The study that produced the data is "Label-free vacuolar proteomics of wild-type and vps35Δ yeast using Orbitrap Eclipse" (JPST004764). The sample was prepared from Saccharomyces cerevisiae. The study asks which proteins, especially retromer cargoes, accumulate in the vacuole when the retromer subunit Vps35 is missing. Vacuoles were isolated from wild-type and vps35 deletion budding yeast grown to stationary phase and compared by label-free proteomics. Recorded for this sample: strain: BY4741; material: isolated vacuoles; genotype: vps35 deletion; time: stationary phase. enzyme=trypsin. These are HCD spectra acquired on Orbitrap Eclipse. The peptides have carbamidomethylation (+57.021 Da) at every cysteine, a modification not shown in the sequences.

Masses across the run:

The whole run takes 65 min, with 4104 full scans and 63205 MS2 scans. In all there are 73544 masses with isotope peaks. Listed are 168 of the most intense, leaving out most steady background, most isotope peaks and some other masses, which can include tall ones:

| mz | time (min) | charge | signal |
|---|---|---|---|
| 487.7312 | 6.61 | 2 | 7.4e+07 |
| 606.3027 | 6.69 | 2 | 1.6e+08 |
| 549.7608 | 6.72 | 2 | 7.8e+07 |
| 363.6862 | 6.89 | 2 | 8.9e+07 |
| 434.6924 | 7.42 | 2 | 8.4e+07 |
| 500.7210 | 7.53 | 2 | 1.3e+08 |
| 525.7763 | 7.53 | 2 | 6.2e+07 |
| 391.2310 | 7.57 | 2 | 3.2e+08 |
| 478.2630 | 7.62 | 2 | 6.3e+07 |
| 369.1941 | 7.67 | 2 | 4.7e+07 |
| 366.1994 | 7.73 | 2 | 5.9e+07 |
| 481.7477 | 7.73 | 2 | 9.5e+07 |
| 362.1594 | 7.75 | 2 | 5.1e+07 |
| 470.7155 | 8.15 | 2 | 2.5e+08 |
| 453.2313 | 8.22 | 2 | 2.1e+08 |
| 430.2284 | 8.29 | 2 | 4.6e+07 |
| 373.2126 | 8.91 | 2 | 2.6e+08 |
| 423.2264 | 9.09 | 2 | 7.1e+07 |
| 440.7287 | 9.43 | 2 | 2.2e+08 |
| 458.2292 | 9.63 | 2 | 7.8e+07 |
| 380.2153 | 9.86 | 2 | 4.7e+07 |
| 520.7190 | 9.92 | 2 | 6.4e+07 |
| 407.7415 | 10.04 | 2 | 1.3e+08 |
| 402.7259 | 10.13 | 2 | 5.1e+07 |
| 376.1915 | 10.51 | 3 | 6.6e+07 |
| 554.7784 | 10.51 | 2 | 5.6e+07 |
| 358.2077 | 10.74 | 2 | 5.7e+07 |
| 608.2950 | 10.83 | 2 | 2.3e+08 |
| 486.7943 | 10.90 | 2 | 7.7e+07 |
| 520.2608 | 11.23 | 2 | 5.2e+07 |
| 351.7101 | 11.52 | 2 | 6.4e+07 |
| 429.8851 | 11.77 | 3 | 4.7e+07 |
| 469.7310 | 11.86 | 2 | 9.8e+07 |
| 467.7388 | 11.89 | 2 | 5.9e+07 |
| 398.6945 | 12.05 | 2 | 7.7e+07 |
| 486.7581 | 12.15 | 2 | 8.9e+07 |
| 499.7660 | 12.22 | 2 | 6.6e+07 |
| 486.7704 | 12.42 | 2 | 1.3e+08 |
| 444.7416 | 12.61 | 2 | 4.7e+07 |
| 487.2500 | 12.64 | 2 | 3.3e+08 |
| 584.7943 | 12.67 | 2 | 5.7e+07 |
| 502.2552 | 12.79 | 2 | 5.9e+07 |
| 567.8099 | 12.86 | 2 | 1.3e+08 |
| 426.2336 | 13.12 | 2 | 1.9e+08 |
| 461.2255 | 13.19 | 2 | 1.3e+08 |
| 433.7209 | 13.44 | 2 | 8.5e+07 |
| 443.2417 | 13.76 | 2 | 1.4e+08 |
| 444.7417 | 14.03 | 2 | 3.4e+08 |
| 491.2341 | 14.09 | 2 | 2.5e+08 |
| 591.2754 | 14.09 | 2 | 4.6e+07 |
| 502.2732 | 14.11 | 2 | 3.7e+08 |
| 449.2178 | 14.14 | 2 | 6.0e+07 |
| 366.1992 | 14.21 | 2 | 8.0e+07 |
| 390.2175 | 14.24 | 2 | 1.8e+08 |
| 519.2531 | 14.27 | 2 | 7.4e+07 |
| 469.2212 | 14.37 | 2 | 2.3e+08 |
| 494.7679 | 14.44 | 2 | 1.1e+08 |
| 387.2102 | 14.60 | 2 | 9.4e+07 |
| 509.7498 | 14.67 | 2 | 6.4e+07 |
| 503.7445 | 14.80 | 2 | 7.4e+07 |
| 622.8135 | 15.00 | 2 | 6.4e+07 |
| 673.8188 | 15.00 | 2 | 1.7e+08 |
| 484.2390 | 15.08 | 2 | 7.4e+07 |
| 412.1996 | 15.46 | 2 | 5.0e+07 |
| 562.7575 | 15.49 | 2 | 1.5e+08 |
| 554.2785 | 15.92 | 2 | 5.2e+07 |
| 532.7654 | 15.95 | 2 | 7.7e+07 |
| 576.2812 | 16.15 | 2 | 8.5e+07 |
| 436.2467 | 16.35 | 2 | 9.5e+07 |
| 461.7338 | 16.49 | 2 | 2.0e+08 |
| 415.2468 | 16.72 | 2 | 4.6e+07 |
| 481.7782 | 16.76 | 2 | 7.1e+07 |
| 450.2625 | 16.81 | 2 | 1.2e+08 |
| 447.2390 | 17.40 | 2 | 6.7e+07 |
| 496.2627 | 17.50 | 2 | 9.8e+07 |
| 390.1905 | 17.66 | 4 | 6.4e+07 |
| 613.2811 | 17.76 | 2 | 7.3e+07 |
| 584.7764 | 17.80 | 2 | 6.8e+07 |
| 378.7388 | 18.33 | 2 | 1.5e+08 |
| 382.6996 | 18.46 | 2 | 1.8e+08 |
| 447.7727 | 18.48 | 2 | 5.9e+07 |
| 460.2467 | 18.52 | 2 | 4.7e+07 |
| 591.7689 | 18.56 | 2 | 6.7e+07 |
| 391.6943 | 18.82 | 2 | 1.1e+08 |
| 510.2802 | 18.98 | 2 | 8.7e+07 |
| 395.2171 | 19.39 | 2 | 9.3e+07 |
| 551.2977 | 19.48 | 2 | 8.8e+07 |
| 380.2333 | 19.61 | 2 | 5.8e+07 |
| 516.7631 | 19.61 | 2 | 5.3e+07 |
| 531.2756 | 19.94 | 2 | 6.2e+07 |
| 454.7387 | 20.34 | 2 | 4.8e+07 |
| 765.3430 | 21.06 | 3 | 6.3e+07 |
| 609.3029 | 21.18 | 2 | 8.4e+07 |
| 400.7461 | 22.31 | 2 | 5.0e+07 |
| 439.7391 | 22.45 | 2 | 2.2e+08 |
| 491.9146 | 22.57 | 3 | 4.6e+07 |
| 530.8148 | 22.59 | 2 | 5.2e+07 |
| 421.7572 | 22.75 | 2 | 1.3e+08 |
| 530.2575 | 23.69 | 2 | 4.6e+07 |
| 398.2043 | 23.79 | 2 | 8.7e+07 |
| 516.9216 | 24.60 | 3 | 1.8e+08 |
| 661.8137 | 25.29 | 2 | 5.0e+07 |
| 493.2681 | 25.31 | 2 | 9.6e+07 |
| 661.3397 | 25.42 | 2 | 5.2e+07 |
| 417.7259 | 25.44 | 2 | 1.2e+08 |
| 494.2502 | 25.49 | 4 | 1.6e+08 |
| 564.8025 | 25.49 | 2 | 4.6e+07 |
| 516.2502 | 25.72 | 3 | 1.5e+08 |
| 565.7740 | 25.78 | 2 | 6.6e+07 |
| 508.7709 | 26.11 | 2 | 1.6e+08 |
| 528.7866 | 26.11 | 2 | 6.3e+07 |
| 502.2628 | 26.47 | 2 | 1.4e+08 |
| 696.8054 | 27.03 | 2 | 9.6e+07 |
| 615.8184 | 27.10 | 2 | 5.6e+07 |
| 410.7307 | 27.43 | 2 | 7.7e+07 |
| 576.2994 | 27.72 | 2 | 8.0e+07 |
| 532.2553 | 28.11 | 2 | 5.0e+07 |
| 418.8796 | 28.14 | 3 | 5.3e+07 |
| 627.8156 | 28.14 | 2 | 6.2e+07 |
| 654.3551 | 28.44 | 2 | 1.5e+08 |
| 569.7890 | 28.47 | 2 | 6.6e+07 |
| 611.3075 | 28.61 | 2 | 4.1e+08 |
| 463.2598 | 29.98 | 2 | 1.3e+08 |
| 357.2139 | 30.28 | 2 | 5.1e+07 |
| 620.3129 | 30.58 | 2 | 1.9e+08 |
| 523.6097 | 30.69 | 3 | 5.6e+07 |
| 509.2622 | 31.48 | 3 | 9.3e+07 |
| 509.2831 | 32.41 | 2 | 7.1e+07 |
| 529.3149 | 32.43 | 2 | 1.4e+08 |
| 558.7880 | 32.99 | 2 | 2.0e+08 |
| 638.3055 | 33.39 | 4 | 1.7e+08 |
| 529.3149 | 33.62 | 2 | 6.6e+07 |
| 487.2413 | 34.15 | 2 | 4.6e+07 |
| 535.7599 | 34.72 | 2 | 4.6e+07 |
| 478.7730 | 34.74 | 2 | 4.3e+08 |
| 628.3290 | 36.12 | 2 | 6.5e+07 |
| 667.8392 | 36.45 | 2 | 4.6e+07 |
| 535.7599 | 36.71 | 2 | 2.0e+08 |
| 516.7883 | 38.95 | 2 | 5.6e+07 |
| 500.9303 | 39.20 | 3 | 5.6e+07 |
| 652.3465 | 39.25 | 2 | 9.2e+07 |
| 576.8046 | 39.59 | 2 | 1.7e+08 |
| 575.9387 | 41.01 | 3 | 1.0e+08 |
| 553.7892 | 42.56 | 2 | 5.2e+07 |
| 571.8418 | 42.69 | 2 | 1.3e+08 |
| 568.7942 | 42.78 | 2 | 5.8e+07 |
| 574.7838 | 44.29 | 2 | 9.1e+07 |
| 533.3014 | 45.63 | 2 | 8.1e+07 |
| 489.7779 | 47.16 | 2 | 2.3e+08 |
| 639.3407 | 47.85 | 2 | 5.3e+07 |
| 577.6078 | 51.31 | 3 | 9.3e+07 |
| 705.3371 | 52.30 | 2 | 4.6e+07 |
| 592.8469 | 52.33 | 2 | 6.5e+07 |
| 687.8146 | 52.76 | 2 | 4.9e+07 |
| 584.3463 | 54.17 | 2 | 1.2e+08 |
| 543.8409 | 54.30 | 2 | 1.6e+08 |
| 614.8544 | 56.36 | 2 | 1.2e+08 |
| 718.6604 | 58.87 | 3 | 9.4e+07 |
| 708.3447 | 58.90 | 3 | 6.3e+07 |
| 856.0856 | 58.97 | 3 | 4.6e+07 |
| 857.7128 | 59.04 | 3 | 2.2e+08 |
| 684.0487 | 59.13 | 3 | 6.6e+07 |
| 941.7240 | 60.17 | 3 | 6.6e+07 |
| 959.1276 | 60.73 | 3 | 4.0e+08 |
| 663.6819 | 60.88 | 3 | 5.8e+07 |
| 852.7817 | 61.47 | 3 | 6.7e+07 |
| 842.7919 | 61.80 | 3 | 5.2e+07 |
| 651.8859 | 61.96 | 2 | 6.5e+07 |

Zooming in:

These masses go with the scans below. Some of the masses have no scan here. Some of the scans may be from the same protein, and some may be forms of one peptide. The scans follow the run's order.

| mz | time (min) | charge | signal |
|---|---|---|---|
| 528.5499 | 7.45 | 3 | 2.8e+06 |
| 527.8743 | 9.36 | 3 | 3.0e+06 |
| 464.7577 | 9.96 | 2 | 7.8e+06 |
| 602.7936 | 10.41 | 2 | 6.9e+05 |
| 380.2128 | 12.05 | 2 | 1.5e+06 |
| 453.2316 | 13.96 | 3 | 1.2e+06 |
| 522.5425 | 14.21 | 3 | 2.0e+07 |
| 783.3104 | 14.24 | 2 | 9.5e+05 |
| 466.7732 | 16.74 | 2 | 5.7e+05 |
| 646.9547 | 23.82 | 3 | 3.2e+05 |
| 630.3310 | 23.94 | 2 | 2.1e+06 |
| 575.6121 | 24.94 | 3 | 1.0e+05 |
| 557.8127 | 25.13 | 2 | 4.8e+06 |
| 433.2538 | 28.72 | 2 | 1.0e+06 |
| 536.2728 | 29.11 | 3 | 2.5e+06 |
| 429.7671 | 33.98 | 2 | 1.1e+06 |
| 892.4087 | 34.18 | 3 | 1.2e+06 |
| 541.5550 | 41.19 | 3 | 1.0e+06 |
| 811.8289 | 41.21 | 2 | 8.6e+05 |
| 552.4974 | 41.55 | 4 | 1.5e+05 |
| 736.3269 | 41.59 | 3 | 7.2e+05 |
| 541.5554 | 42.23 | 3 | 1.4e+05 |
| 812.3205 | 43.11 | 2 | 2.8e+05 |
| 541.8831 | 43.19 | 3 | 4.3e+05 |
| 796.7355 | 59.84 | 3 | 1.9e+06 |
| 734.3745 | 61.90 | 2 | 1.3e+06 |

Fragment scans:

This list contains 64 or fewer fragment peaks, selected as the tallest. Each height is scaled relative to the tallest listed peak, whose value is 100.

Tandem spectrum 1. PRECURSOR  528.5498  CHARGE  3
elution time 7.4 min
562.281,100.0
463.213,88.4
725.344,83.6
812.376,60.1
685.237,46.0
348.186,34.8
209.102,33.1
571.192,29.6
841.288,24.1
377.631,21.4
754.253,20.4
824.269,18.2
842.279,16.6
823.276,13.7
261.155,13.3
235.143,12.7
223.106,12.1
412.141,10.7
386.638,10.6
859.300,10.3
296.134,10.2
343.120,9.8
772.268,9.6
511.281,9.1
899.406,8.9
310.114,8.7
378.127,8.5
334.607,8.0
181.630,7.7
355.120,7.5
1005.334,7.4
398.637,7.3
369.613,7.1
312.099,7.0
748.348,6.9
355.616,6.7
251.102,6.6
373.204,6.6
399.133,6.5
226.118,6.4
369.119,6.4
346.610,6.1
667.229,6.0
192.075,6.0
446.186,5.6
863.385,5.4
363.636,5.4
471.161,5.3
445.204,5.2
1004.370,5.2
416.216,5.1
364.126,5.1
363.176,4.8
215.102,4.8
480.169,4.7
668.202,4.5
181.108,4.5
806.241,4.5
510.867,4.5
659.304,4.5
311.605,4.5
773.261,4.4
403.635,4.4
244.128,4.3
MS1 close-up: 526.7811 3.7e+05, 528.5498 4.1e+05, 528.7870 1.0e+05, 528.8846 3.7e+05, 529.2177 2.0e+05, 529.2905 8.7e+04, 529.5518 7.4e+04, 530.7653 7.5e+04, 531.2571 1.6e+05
Possible peptides:
1. AHSCN[Deamidated]NSSYVDSNK (prob. 95%)
From: Non-classical export protein 2 (NCE102, Q12207)
Marked peaks:
* 181.11 = a2
* 209.10 = b2
* 215.10 = internal VD
* 223.11 = y4-18^2+
* 244.13 = y2-17
* 251.10 = internal SY
* 261.16 = y2
* 296.13 = b3
* 334.61 = b6-17^2+
* 343.12 = b6^2+
* 348.19 = y3
* 363.18 = y6^2+
* 377.63 = b7-18^2+
* 378.13 = b7-17^2+
* 386.64 = b7^2+
* 445.20 = y4-18
* 446.19 = y4-17
* 463.21 = y4
* 562.28 = y5
* 571.19 = b5
* 667.23 = b6-18
* 668.20 = b6-17
* 685.24 = b6
* 725.34 = y6
* 754.25 = b7-18
* 772.27 = b7
* 812.38 = y7
* 841.29 = b8-18
* 842.28 = b8-17
* 859.30 = b8
* 899.41 = y8
* 1005.33 = b9-17

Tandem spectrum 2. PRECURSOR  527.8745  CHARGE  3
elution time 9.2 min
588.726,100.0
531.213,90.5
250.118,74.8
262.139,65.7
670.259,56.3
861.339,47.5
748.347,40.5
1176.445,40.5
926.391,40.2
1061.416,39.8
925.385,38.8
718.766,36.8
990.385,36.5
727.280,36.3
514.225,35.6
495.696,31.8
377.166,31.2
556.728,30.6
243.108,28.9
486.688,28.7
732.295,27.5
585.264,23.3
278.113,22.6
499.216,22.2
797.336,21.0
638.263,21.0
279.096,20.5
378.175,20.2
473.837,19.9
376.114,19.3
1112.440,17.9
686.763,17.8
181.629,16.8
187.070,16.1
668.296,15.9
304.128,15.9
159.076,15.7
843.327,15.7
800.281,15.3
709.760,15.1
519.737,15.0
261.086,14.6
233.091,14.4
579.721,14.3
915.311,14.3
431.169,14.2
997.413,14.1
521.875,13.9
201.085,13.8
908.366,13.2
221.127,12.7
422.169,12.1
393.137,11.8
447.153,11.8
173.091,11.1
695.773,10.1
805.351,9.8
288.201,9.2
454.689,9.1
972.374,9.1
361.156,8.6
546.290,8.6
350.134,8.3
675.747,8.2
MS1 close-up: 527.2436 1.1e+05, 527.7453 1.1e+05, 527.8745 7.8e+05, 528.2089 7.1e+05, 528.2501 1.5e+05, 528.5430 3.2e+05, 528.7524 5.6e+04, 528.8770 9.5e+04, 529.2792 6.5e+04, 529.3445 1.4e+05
Possible peptides:
1. GANYDAEEM[Oxidation]AHDDK (prob. 99%)
From: High-affinity hexose transporter HXT6 (HXT6, P39003)
Marked peaks:
* 159.08 = internal DA-28
* 173.09 = internal AE-28
* 187.07 = internal DA
* 201.09 = internal AE
* 243.11 = b3
* 250.12 = internal NY-28
* 262.14 = y2
* 278.11 = internal NY
* 279.10 = internal YD
* 350.13 = internal YDA
* 377.17 = y3
* 393.14 = internal NYD
* 422.17 = y7-18^2+
* 431.17 = y7^2+
* 486.69 = y8-18^2+
* 495.70 = y8^2+
* 499.22 = y9-64^2+
* 514.23 = y4
* 521.88 = precursor-18^3+
* 531.21 = y9^2+
* 556.73 = y10-64^2+
* 579.72 = y10-18^2+
* 585.26 = y5
* 588.73 = y10^2+
* 668.30 = y6-64
* 670.26 = y11^2+
* 718.77 = y12-17^2+
* 727.28 = y12^2+
* 732.30 = y6
* 797.34 = y7-64
* 843.33 = y7-18
* 861.34 = y7
* 972.37 = y8-18
* 990.39 = y8
* 1061.42 = y9
* 1112.44 = y10-64
* 1176.45 = y10

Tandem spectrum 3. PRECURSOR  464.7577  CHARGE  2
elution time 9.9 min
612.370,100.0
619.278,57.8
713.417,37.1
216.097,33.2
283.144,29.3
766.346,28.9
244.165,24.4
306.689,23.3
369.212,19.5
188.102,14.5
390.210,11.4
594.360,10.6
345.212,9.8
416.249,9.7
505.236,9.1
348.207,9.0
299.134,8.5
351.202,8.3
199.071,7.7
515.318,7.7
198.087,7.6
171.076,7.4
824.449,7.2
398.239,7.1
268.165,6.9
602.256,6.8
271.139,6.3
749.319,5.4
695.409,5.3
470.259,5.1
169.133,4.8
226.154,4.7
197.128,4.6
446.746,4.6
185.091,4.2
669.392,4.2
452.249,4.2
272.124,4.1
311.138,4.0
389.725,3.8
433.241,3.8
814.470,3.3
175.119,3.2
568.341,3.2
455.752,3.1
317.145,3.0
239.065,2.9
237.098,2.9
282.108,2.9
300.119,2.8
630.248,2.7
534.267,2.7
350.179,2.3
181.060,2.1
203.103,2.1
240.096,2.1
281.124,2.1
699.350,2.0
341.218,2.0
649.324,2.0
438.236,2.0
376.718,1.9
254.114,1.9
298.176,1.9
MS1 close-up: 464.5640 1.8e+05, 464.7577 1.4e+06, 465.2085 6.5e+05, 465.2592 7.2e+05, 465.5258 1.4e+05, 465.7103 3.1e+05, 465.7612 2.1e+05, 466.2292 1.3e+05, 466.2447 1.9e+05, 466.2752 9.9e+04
Possible peptides:
1. NTTPVATPK (prob. 99%)
From: Casein kinase I homolog 3 (YCK3, P39962)
Marked peaks:
* 169.13 = internal PV-28
* 185.09 = internal TT-18
* 188.10 = a2
* 197.13 = internal PV
* 198.09 = b2-18
* 199.07 = b2-17
* 203.10 = internal TT
* 216.10 = b2
* 226.15 = y2-18
* 244.17 = y2
* 268.17 = internal PVA
* 298.18 = y6-17^2+
* 299.13 = b3-18
* 300.12 = b3-17
* 306.69 = y6^2+
* 317.15 = b3
* 345.21 = y3
* 348.21 = y7-18^2+
* 369.21 = internal TPVA
* 398.24 = y4-18
* 416.25 = y4
* 455.75 = precursor-18^2+
* 515.32 = y5
* 594.36 = y6-18
* 612.37 = y6
* 695.41 = y7-18
* 713.42 = y7
* 814.47 = y8

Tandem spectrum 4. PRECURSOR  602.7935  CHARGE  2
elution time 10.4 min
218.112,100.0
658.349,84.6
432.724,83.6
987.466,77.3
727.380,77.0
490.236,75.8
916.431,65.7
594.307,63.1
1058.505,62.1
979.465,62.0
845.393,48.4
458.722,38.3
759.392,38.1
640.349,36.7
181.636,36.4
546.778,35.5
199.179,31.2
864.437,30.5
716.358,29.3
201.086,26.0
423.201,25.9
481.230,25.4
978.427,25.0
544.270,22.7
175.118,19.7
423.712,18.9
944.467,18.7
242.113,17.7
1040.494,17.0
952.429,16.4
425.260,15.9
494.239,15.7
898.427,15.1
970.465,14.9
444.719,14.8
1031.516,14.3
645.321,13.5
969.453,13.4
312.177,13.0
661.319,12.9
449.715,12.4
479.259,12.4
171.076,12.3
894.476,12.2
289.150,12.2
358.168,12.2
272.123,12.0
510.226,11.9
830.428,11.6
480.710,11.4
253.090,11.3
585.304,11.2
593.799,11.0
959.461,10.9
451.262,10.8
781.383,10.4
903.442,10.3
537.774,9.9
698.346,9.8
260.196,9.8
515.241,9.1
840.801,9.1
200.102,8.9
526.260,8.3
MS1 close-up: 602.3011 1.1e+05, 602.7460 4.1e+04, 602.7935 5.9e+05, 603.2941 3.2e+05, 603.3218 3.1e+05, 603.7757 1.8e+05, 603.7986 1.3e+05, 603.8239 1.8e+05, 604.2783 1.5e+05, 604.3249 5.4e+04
Possible peptides:
1. KNDSVTAEAAAQ (prob. 99%)
From: Endoplasmic reticulum transmembrane protein 3 (YET3, Q07451)
Marked peaks:
* 200.10 = y2-18
* 201.09 = y2-17
* 218.11 = y2
* 272.12 = y3-17
* 289.15 = y3
* 358.17 = b3
* 423.20 = b8^2+
* 449.72 = b9-18^2+
* 458.72 = b9^2+
* 494.24 = b10^2+
* 526.26 = b5-18
* 544.27 = b5
* 645.32 = b6
* 661.32 = y7
* 698.35 = b7-18
* 716.36 = b7
* 845.39 = b8
* 898.43 = b9-18
* 916.43 = b9
* 969.45 = b10-18
* 987.47 = b10
* 1040.49 = b11-18
* 1058.51 = b11

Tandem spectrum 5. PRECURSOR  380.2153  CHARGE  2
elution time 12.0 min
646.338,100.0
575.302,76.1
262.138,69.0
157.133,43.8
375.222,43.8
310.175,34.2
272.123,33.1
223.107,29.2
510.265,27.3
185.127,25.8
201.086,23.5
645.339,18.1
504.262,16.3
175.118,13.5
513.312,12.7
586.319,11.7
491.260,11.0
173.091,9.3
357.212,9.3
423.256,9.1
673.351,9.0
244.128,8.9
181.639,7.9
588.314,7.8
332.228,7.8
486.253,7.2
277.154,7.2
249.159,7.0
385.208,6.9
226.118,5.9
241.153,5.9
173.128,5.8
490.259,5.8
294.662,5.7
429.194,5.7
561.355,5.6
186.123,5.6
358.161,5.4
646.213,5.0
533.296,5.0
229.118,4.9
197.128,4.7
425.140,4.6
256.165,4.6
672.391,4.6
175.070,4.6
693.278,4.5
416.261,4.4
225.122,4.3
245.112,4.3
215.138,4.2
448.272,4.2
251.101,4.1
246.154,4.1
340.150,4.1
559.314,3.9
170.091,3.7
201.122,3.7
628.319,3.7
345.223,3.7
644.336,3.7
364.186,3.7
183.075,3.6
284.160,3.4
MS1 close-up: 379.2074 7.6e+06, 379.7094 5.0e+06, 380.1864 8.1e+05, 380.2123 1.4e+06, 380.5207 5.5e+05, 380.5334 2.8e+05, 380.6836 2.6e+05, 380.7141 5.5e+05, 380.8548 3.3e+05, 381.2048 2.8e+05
Possible peptides:
1. LAAEIDK (prob. 99%)
From: NAD(P)H-hydrate epimerase (NNR1, P40165)
Marked peaks:
* 157.13 = a2
* 173.09 = internal AE-28
* 183.08 = internal AE-18
* 185.13 = b2
* 201.09 = internal AE
* 201.12 = internal ID-28
* 229.12 = internal ID
* 244.13 = y2-18
* 245.11 = y2-17
* 256.17 = b3
* 262.14 = y2
* 272.12 = internal AAE
* 340.15 = internal EID-18
* 357.21 = y3-18
* 358.16 = internal EID
* 375.22 = y3
* 385.21 = b4
* 429.19 = internal AEID
* 486.25 = y4-18
* 504.26 = y4
* 575.30 = y5
* 646.34 = y6

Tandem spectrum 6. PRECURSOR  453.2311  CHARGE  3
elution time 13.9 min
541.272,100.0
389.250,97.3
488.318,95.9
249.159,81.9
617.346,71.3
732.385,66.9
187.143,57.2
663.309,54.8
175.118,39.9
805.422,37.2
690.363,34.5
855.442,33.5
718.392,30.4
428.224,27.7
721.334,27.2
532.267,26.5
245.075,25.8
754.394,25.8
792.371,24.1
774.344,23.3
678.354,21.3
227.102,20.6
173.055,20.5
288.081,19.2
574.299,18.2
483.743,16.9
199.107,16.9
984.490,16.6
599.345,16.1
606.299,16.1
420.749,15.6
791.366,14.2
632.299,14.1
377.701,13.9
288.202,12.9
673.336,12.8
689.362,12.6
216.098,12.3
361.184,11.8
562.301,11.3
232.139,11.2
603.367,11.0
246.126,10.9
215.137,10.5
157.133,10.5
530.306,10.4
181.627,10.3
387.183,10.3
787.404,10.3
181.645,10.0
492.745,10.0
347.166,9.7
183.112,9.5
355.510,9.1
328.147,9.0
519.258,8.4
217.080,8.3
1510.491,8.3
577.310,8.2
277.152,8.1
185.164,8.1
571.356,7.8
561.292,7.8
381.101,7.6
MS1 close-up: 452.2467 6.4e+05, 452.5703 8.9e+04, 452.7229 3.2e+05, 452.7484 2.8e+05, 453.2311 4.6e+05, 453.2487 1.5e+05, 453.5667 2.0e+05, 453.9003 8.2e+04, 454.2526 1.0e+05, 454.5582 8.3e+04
Possible peptides:
1. YIPETHSNLQR (prob. 99%)
From: Casein kinase I homolog 3 (YCK3, P39962)
Marked peaks:
* 175.12 = y1
* 249.16 = a2
* 277.15 = b2
* 328.15 = internal PET
* 361.18 = y9^3+
* 377.70 = y6^2+
* 428.22 = y7^2+
* 483.74 = y8-18^2+
* 492.75 = y8^2+
* 519.26 = b9-18^2+
* 530.31 = y4
* 532.27 = y9-18^2+
* 541.27 = y9^2+
* 754.39 = y6
* 855.44 = y7
* 984.49 = y8

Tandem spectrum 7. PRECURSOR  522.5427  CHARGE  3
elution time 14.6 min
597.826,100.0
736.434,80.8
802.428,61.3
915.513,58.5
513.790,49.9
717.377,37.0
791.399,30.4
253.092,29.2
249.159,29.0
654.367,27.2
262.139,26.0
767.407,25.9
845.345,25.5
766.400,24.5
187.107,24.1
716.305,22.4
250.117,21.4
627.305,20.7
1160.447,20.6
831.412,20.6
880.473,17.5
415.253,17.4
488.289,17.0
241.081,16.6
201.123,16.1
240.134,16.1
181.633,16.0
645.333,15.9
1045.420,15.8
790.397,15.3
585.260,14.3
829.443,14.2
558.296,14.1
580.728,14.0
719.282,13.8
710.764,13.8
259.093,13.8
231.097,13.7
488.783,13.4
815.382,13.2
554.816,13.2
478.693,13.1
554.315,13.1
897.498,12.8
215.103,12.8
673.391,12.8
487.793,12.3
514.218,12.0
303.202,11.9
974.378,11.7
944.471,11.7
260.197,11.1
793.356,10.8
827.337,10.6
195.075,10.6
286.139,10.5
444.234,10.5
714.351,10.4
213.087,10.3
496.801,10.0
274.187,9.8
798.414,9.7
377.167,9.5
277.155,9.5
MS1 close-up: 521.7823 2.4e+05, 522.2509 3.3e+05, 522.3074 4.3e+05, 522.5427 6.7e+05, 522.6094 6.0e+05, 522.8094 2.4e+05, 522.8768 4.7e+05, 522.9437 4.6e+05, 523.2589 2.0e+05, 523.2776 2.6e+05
Against scan 2, the neutral mass is about 16.00 Da lighter. Recurring here: that scan's y2, y3, y4 and y5. Shifted by that mass: that scan's y6 to 716.31, y7 to 845.35, y8 to 974.38, y9 to 1045.42, y10 to 1160.45.
Possible peptides:
1. GANYDAEEMAHDDK (prob. 99%)
From: High-affinity hexose transporter HXT6 (HXT6, P39003)
Marked peaks:
* 262.14 = y2
* 377.17 = y3
* 478.69 = y8-18^2+
* 514.22 = y4
* 580.73 = y10^2+
* 585.26 = y5
* 710.76 = y12-17^2+
* 716.31 = y6
* 719.28 = y12^2+
* 827.34 = y7-18
* 845.35 = y7
* 974.38 = y8
* 1045.42 = y9
* 1160.45 = y10

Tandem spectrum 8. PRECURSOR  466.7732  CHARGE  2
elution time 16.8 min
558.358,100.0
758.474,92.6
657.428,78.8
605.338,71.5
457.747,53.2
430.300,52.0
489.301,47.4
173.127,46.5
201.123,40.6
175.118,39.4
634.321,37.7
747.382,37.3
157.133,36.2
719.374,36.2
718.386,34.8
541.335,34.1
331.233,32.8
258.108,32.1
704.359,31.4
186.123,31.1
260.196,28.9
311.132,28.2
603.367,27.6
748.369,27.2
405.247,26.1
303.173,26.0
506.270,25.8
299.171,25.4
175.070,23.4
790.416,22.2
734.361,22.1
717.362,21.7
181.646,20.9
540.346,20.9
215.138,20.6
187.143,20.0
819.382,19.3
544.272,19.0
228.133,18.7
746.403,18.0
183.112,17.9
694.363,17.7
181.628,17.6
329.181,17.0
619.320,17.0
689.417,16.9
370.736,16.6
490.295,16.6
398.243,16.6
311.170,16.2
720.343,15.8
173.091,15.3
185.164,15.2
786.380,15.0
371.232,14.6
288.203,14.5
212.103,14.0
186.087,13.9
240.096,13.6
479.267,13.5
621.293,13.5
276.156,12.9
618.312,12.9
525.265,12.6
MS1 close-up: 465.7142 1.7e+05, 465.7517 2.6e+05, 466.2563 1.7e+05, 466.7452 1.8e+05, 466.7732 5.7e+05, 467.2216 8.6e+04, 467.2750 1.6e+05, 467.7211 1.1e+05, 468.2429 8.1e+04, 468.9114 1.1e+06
Possible peptides:
1. SSTVQVAIK (prob. 99%)
From: Endoplasmic reticulum transmembrane protein 3 (YET3, Q07451)
Marked peaks:
* 175.07 = b2
* 258.11 = b3-18
* 260.20 = y2
* 299.17 = internal QVA
* 311.17 = internal TVQ-18
* 329.18 = internal TVQ
* 331.23 = y3
* 370.74 = y7-18^2+
* 430.30 = y4
* 541.34 = y5-17
* 558.36 = y5
* 657.43 = y6
* 758.47 = y7

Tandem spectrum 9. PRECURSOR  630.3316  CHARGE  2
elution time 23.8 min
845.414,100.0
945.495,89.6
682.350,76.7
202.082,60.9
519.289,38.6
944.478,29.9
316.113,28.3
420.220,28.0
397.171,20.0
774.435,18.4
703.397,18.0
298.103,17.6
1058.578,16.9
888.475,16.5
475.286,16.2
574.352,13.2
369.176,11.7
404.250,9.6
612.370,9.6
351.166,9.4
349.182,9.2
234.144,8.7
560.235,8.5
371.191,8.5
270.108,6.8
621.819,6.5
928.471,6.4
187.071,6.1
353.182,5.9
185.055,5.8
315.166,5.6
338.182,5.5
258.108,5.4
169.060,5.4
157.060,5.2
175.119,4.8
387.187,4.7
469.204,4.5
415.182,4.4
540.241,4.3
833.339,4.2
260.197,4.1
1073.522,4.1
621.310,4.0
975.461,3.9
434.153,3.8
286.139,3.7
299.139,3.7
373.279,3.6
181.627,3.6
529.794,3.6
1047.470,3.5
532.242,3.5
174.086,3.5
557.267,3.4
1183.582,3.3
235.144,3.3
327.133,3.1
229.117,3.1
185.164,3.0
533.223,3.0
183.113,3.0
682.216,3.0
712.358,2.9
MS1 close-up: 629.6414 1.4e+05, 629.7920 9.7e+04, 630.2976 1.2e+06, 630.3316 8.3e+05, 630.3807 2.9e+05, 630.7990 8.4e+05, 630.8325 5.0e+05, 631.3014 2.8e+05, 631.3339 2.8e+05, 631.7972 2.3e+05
Possible peptides:
1. SNIGNAEVAGLSK (prob. 99%)
From: High-affinity nicotinic acid transporter (TNA1, P53322)
Marked peaks:
* 174.09 = a2
* 185.06 = b2-17
* 202.08 = b2
* 234.14 = y2
* 315.17 = b3
* 371.19 = internal AEVA
* 404.25 = y4
* 469.20 = b5-17
* 475.29 = y5
* 529.79 = y11^2+
* 540.24 = b6-17
* 557.27 = b6
* 574.35 = y6
* 621.82 = precursor-17^2+
* 703.40 = y7
* 774.44 = y8
* 888.48 = y9
* 928.47 = y10-17
* 945.50 = y10
* 1058.58 = y11
Further peaks fit a co-eluting peptide: EGEVYYVASSR (2+), giving y1 175.12, b2 187.07, b3 316.11, y3 349.18, b4 415.18, y4 420.22, y5 519.29, y6 682.35, y7 845.41, y8 944.48, y9 1073.52

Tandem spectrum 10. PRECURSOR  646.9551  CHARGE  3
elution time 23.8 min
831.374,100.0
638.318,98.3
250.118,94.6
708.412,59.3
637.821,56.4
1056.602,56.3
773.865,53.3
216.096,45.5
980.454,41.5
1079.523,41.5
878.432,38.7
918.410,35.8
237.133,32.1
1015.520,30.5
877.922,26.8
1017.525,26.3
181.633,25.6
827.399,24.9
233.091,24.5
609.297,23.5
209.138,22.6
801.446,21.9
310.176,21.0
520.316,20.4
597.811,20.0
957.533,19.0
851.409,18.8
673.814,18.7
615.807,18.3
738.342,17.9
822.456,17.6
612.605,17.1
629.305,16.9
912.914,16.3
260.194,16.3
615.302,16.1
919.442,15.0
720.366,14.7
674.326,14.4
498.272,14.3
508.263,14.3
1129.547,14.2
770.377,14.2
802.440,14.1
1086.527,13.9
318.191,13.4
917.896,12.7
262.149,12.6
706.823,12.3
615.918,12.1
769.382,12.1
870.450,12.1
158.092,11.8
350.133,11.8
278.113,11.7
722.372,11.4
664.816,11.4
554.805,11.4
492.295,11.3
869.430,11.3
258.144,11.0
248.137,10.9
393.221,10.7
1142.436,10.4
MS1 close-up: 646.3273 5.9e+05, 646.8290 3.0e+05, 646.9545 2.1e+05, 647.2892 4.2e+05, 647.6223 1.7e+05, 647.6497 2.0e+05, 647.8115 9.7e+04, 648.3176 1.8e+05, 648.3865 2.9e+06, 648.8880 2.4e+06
Possible peptides:
1. NYDAEEMAHDDKPLYK (prob. 99%)
From: High-affinity hexose transporter HXT6 (HXT6, P39003)
Marked peaks:
* 250.12 = a2
* 278.11 = b2
* 310.18 = y2
* 350.13 = internal YDA
* 508.26 = y8^2+
* 520.32 = y4
* 609.30 = y10^2+
* 664.82 = y11-18^2+
* 673.81 = y11^2+
* 738.34 = y12^2+
* 773.87 = y13^2+
* 831.37 = y14^2+
* 912.91 = y15^2+
* 1015.52 = y8

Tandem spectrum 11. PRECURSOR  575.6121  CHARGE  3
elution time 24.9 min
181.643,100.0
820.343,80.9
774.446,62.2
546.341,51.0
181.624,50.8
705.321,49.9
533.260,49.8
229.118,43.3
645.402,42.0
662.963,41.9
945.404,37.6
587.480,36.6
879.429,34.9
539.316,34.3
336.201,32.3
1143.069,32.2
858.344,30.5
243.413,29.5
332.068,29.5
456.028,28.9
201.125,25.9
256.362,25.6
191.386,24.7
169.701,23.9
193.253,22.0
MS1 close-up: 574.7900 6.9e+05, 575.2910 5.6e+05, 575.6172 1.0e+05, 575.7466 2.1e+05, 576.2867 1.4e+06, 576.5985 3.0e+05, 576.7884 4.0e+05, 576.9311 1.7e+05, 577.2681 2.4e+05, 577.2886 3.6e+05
Possible peptides:
1. VVHPIVEMDGDEQTR (prob. 99%)
From: Isocitrate dehydrogenase [NADP] (IDP3, P53982)
Marked peaks:
* 336.20 = b3
* 533.26 = y4
* 546.34 = b5
* 645.40 = b6
* 705.32 = y6
* 774.45 = b7
* 820.34 = y7

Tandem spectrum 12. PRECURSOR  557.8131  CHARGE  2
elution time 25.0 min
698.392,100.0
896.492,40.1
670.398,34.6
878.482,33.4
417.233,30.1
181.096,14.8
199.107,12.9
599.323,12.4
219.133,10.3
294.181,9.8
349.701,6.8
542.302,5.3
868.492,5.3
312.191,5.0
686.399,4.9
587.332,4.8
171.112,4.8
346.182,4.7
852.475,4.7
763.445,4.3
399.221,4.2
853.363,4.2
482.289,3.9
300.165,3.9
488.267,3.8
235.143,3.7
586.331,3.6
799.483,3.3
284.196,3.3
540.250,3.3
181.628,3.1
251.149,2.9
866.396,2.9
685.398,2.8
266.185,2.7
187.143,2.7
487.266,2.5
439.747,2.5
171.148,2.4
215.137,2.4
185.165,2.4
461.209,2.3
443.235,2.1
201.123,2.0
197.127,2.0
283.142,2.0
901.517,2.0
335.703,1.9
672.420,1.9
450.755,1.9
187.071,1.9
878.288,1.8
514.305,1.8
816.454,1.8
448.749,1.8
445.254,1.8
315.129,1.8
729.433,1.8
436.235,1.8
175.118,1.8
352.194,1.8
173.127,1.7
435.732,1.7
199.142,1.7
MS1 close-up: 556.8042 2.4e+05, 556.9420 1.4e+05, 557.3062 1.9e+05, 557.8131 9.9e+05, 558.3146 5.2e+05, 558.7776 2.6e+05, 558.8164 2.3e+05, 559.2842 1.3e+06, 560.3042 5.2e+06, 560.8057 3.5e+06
Possible peptides:
1. RTGQVGVPTIS (prob. 98%)
From: Non-classical export protein 2 (NCE102, Q12207)
Marked peaks:
* 171.11 = internal PT-28
* 181.10 = internal PT-18
* 187.14 = internal TI-28
* 197.13 = internal VP
* 199.11 = internal PT
* 201.12 = y2-18
* 215.14 = internal TI
* 219.13 = y2
* 294.18 = internal PTI-18
* 300.17 = b6^2+
* 312.19 = internal PTI
* 349.70 = b7^2+
* 399.22 = y4-18
* 417.23 = y4
* 439.75 = b9-18^2+
* 443.24 = b4
* 448.75 = b9^2+
* 514.31 = a5
* 542.30 = b5
* 599.32 = b6
* 670.40 = a7
* 698.39 = b7
* 868.49 = a9
* 878.48 = b9-18
* 896.49 = b9

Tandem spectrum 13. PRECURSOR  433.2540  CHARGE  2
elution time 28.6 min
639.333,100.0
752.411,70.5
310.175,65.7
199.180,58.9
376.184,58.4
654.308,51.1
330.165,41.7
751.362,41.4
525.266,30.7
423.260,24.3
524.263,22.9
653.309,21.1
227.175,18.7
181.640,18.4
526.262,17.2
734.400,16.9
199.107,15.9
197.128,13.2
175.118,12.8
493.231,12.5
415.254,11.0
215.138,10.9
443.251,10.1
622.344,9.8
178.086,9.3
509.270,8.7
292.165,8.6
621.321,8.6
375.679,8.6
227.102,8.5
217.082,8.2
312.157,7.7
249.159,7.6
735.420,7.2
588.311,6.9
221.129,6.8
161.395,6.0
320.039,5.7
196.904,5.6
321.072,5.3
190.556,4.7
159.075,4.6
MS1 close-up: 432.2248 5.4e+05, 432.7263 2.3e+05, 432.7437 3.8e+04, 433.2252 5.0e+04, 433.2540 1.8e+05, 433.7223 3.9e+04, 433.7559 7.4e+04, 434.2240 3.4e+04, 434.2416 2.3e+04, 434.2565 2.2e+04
Possible peptides:
1. ILTDIYK (prob. 90%)
From: Mitochondrial fission 1 protein (FIS1, P40515)
Marked peaks:
* 197.13 = internal LT-18
* 199.18 = a2
* 215.14 = internal LT
* 217.08 = internal TD
* 227.18 = b2
* 292.17 = y2-18
* 310.18 = y2
* 312.16 = internal LTD-18
* 330.17 = internal LTD
* 415.25 = a4
* 423.26 = y3
* 443.25 = b4
* 493.23 = internal TDIY
* 621.32 = y5-18
* 639.33 = y5
* 734.40 = y6-18
* 752.41 = y6

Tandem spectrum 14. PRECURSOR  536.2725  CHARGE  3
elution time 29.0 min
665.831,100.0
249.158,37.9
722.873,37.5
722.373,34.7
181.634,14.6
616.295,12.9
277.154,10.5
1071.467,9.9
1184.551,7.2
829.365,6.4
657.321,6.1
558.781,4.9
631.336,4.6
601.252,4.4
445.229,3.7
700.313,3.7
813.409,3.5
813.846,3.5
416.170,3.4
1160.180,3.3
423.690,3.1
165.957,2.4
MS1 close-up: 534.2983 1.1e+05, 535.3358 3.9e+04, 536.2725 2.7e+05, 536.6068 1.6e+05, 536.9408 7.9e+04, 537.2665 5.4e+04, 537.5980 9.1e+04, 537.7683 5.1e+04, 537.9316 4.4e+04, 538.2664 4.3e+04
Possible peptides:
1. YLVDRDDVEQNLK (prob. 90%)
From: Inositol phosphorylceramide synthase regulatory subunit KEI1 (KEI1, Q06346)
Marked peaks:
* 249.16 = a2
* 277.15 = b2
* 558.78 = y9^2+
* 616.30 = y10^2+
* 631.34 = y5
* 657.32 = y11-17^2+
* 665.83 = y11^2+
* 722.37 = y12^2+
* 722.87 = y12^2+ isotope

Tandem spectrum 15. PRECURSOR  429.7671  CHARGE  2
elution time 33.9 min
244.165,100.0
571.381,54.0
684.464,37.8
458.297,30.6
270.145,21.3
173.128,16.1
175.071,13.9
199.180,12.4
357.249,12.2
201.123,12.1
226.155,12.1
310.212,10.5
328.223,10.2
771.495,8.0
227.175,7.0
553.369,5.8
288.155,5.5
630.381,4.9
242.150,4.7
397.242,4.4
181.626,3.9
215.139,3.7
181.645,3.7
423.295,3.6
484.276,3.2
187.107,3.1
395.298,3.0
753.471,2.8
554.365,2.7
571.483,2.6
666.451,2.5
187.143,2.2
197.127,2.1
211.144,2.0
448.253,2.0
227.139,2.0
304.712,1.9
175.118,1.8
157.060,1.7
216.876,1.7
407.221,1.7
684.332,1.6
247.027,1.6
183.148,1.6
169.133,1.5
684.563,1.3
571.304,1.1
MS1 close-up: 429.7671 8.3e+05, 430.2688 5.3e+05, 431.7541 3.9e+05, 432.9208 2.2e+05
Possible peptides:
1. SSLLTLPK (prob. 99%)
From: Inositol phosphorylceramide synthase regulatory subunit KEI1 (KEI1, Q06346)
Marked peaks:
* 157.06 = b2-18
* 173.13 = internal SL-28
* 175.07 = b2
* 183.15 = internal LP-28
* 187.14 = internal LT-28
* 197.13 = internal LT-18
* 199.18 = internal LL-28
* 201.12 = internal SL
* 211.14 = internal LP
* 215.14 = internal LT
* 226.16 = y2-18
* 227.14 = y2-17
* 227.18 = internal LL
* 244.17 = y2
* 270.15 = b3-18
* 288.16 = b3
* 310.21 = internal LLT-18
* 328.22 = internal LLT
* 357.25 = y3
* 458.30 = y4
* 484.28 = b5-18
* 553.37 = y5-18
* 571.38 = y5
* 666.45 = y6-18
* 684.46 = y6
* 771.50 = y7

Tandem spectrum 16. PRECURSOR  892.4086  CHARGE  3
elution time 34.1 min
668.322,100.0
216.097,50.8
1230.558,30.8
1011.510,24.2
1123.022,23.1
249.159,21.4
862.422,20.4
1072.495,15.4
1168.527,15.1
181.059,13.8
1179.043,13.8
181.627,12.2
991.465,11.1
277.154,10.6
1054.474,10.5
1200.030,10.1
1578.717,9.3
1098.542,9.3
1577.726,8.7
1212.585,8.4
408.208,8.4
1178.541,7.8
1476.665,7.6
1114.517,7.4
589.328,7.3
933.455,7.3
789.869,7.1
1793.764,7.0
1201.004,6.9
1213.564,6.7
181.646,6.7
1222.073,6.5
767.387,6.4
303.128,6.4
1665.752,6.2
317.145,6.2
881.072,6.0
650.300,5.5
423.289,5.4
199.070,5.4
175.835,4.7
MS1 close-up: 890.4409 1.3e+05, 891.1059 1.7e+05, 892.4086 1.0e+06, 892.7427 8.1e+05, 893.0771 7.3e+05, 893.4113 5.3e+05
Possible peptides:
1. SQSQTYDSISHTQNSPFVPYSSSK (prob. 99%)
From: Casein kinase I homolog 3 (YCK3, P39962)
Marked peaks:
* 199.07 = b2-17
* 216.10 = b2
* 303.13 = b3
* 317.15 = internal SQT
* 408.21 = y4
* 668.32 = y6
* 767.39 = y7
* 933.46 = y17^2+
* 1011.51 = y9
* 1072.50 = y19^2+
* 1098.54 = y10
* 1114.52 = y20-17^2+
* 1123.02 = y20^2+
* 1178.54 = y21-17^2+
* 1179.04 = y21-17^2+ isotope
* 1212.59 = y11
* 1230.56 = y22^2+

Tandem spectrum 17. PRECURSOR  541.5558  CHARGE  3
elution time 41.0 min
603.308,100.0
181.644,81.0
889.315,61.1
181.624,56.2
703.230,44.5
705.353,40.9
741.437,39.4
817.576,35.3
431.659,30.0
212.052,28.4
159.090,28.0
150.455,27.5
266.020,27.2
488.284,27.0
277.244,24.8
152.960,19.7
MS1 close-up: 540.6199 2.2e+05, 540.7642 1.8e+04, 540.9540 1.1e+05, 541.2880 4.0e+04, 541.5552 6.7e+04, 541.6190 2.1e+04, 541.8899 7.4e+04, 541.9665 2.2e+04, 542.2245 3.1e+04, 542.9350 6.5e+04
Possible peptides:
1. DDGHYDWMDLNGGK (prob. 90%)
From: Casein kinase I homolog 3 (YCK3, P39962)
Marked peaks:
* 159.09 = Imm-W
* 488.28 = y5
* 603.31 = y6
* 703.23 = b6
* 889.32 = b7

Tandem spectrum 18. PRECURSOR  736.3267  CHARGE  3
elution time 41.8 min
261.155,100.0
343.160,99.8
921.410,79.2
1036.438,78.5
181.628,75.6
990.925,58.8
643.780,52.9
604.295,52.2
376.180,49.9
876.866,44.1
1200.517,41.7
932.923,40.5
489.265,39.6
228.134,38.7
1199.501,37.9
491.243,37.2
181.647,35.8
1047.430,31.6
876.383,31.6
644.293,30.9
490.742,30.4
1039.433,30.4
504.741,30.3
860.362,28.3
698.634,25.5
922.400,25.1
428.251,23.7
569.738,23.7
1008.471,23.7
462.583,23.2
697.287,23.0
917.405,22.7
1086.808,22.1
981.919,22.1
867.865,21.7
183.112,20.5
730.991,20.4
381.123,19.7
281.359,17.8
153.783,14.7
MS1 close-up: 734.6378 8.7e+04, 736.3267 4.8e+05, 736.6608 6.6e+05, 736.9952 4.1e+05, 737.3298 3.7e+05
Possible peptides:
1. LNDLKDDGHYDWMDLN[Deamidated]GGK (prob. 99%)
From: Casein kinase I homolog 3 (YCK3, P39962)
Marked peaks:
* 228.13 = b2
* 261.16 = y3
* 343.16 = b3
* 376.18 = y4
* 489.27 = y5
* 504.74 = b9^2+
* 604.30 = y6
* 643.78 = b11^2+
* 697.29 = y12^2+
* 698.63 = y18^3+
* 867.87 = y15-17^2+
* 921.41 = y8
* 932.92 = y16^2+
* 981.92 = y17-17^2+
* 1008.47 = b9
* 1036.44 = y9
* 1047.43 = y18^2+
* 1199.50 = y10

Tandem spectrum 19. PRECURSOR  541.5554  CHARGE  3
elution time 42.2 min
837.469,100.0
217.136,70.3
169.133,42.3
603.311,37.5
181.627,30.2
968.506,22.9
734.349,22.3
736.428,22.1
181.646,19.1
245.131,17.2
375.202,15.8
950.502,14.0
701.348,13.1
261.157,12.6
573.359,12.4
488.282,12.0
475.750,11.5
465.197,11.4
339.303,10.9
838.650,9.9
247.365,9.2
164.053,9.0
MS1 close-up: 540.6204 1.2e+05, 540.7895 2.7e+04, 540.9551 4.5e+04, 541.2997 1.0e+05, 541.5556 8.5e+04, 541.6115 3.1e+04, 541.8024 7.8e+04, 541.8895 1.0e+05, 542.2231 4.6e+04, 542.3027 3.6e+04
Possible peptides:
1. DDGHYDWMDLNGGK (prob. 90%)
From: Casein kinase I homolog 3 (YCK3, P39962)
Marked peaks:
* 261.16 = y3
* 375.20 = y4
* 488.28 = y5
* 603.31 = y6
* 734.35 = y7

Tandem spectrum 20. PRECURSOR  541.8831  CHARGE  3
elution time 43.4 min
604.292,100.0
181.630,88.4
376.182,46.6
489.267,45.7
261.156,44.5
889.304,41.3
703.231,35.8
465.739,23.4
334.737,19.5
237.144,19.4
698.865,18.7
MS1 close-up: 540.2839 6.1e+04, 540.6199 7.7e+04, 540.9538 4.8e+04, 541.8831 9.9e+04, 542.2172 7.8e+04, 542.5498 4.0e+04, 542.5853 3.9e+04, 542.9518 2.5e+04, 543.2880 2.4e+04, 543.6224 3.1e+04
Relative to scan 17, the neutral mass is about 0.98 Da heavier. The peaks in common include that scan's b6 and b7. Moved by the same mass: that scan's y5 to 489.27, y6 to 604.29.
Possible peptides:
1. DDGHYDWMDLN[Deamidated]GGK (prob. 90%)
From: Casein kinase I homolog 3 (YCK3, P39962)
Marked peaks:
* 261.16 = y3
* 376.18 = y4
* 489.27 = y5
* 604.29 = y6
* 703.23 = b6
* 889.30 = b7

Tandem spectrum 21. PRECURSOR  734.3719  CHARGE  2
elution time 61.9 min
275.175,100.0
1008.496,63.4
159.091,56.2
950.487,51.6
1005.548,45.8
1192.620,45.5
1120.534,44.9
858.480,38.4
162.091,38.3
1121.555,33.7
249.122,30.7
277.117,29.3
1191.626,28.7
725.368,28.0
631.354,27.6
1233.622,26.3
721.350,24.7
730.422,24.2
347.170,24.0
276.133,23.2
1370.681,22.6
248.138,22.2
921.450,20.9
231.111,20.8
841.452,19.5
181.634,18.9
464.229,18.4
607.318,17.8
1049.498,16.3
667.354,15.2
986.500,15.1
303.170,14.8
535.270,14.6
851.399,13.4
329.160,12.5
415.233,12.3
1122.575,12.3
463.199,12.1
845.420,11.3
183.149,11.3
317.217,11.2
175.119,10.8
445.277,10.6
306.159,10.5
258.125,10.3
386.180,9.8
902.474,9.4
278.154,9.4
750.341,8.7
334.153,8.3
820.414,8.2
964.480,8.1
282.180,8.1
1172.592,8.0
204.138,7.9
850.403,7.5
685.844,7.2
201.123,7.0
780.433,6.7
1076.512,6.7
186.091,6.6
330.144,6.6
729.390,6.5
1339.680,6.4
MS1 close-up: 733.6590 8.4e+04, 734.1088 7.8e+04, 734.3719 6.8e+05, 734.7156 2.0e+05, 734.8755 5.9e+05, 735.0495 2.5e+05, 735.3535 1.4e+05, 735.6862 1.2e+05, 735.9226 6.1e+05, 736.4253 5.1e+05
Possible peptides:
1. FEWFQVWQAVK (prob. 99%)
From: High-affinity nicotinic acid transporter (TNA1, P53322)
Marked peaks:
* 159.09 = Imm-W
* 249.12 = a2
* 277.12 = b2
* 317.22 = y3
* 386.18 = internal WQA
* 445.28 = y4
* 463.20 = b3
* 631.35 = y5
* 725.37 = precursor-18^2+
* 730.42 = y6
* 841.45 = y7-17
* 858.48 = y7
* 1005.55 = y8
* 1191.63 = y9

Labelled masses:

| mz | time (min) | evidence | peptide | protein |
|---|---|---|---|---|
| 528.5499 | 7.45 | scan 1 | AHSCN[Deamidated]NSSYVDSNK | NCE102 |
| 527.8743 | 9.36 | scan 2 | GANYDAEEM[Oxidation]AHDDK | HXT6 |
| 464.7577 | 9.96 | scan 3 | NTTPVATPK | YCK3 |
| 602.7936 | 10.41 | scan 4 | KNDSVTAEAAAQ | YET3 |
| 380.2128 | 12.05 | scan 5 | LAAEIDK | NNR1 |
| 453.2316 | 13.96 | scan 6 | YIPETHSNLQR | YCK3 |
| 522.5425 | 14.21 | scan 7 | GANYDAEEMAHDDK | HXT6 |
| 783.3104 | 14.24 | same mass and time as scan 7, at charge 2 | GANYDAEEMAHDDK | HXT6 |
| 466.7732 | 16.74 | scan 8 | SSTVQVAIK | YET3 |
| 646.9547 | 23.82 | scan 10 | NYDAEEMAHDDKPLYK | HXT6 |
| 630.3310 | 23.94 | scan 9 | SNIGNAEVAGLSK | TNA1 |
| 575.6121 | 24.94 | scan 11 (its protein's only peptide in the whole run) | VVHPIVEMDGDEQTR | IDP3 (rests on one peptide) |
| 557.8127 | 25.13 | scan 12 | RTGQVGVPTIS | NCE102 |
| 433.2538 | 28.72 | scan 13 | ILTDIYK | FIS1 |
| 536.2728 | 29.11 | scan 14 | YLVDRDDVEQNLK | KEI1 |
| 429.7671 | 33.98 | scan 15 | SSLLTLPK | KEI1 |
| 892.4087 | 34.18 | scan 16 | SQSQTYDSISHTQNSPFVPYSSSK | YCK3 |
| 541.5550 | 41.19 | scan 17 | DDGHYDWMDLNGGK | YCK3 |
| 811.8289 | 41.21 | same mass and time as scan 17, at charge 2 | DDGHYDWMDLNGGK | YCK3 |
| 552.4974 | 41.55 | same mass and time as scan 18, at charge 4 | LNDLKDDGHYDWMDLN[Deamidated]GGK | YCK3 |
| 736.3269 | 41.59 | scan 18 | LNDLKDDGHYDWMDLN[Deamidated]GGK | YCK3 |
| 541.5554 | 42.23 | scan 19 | DDGHYDWMDLNGGK | YCK3 |
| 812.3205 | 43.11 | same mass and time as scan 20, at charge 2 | DDGHYDWMDLN[Deamidated]GGK | YCK3 |
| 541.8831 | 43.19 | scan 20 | DDGHYDWMDLN[Deamidated]GGK | YCK3 |
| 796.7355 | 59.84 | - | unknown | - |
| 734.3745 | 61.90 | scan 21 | FEWFQVWQAVK | TNA1 |

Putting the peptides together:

- Scans 1 and 12: 2 peptides of Non-classical export protein 2 (NCE102, Q12207). These scans cover residues 95-108 and 161-171 of its 173 residues.
- Scans 2, 7 and 10: 2 peptides of High-affinity hexose transporter HXT6 (HXT6, P39003). These scans cover residues 547-564 of its 570 residues.
- Scans 3, 6, 16, 17, 18, 19 and 20: 5 peptides of Casein kinase I homolog 3 (YCK3, P39962). These scans cover residues 321-339, 378-386, 425-435 and 439-462 of its 524 residues.
- Scans 4 and 8: 2 peptides of Endoplasmic reticulum transmembrane protein 3 (YET3, Q07451). These scans cover residues 44-52 and 150-161 of its 203 residues.
- Scans 9 and 21: 2 peptides of High-affinity nicotinic acid transporter (TNA1, P53322). These scans cover residues 108-120 and 305-315 of its 534 residues.
- Scans 14 and 15: 2 peptides of Inositol phosphorylceramide synthase regulatory subunit KEI1 (KEI1, Q06346). These scans cover residues 3-10 and 184-196 of its 221 residues.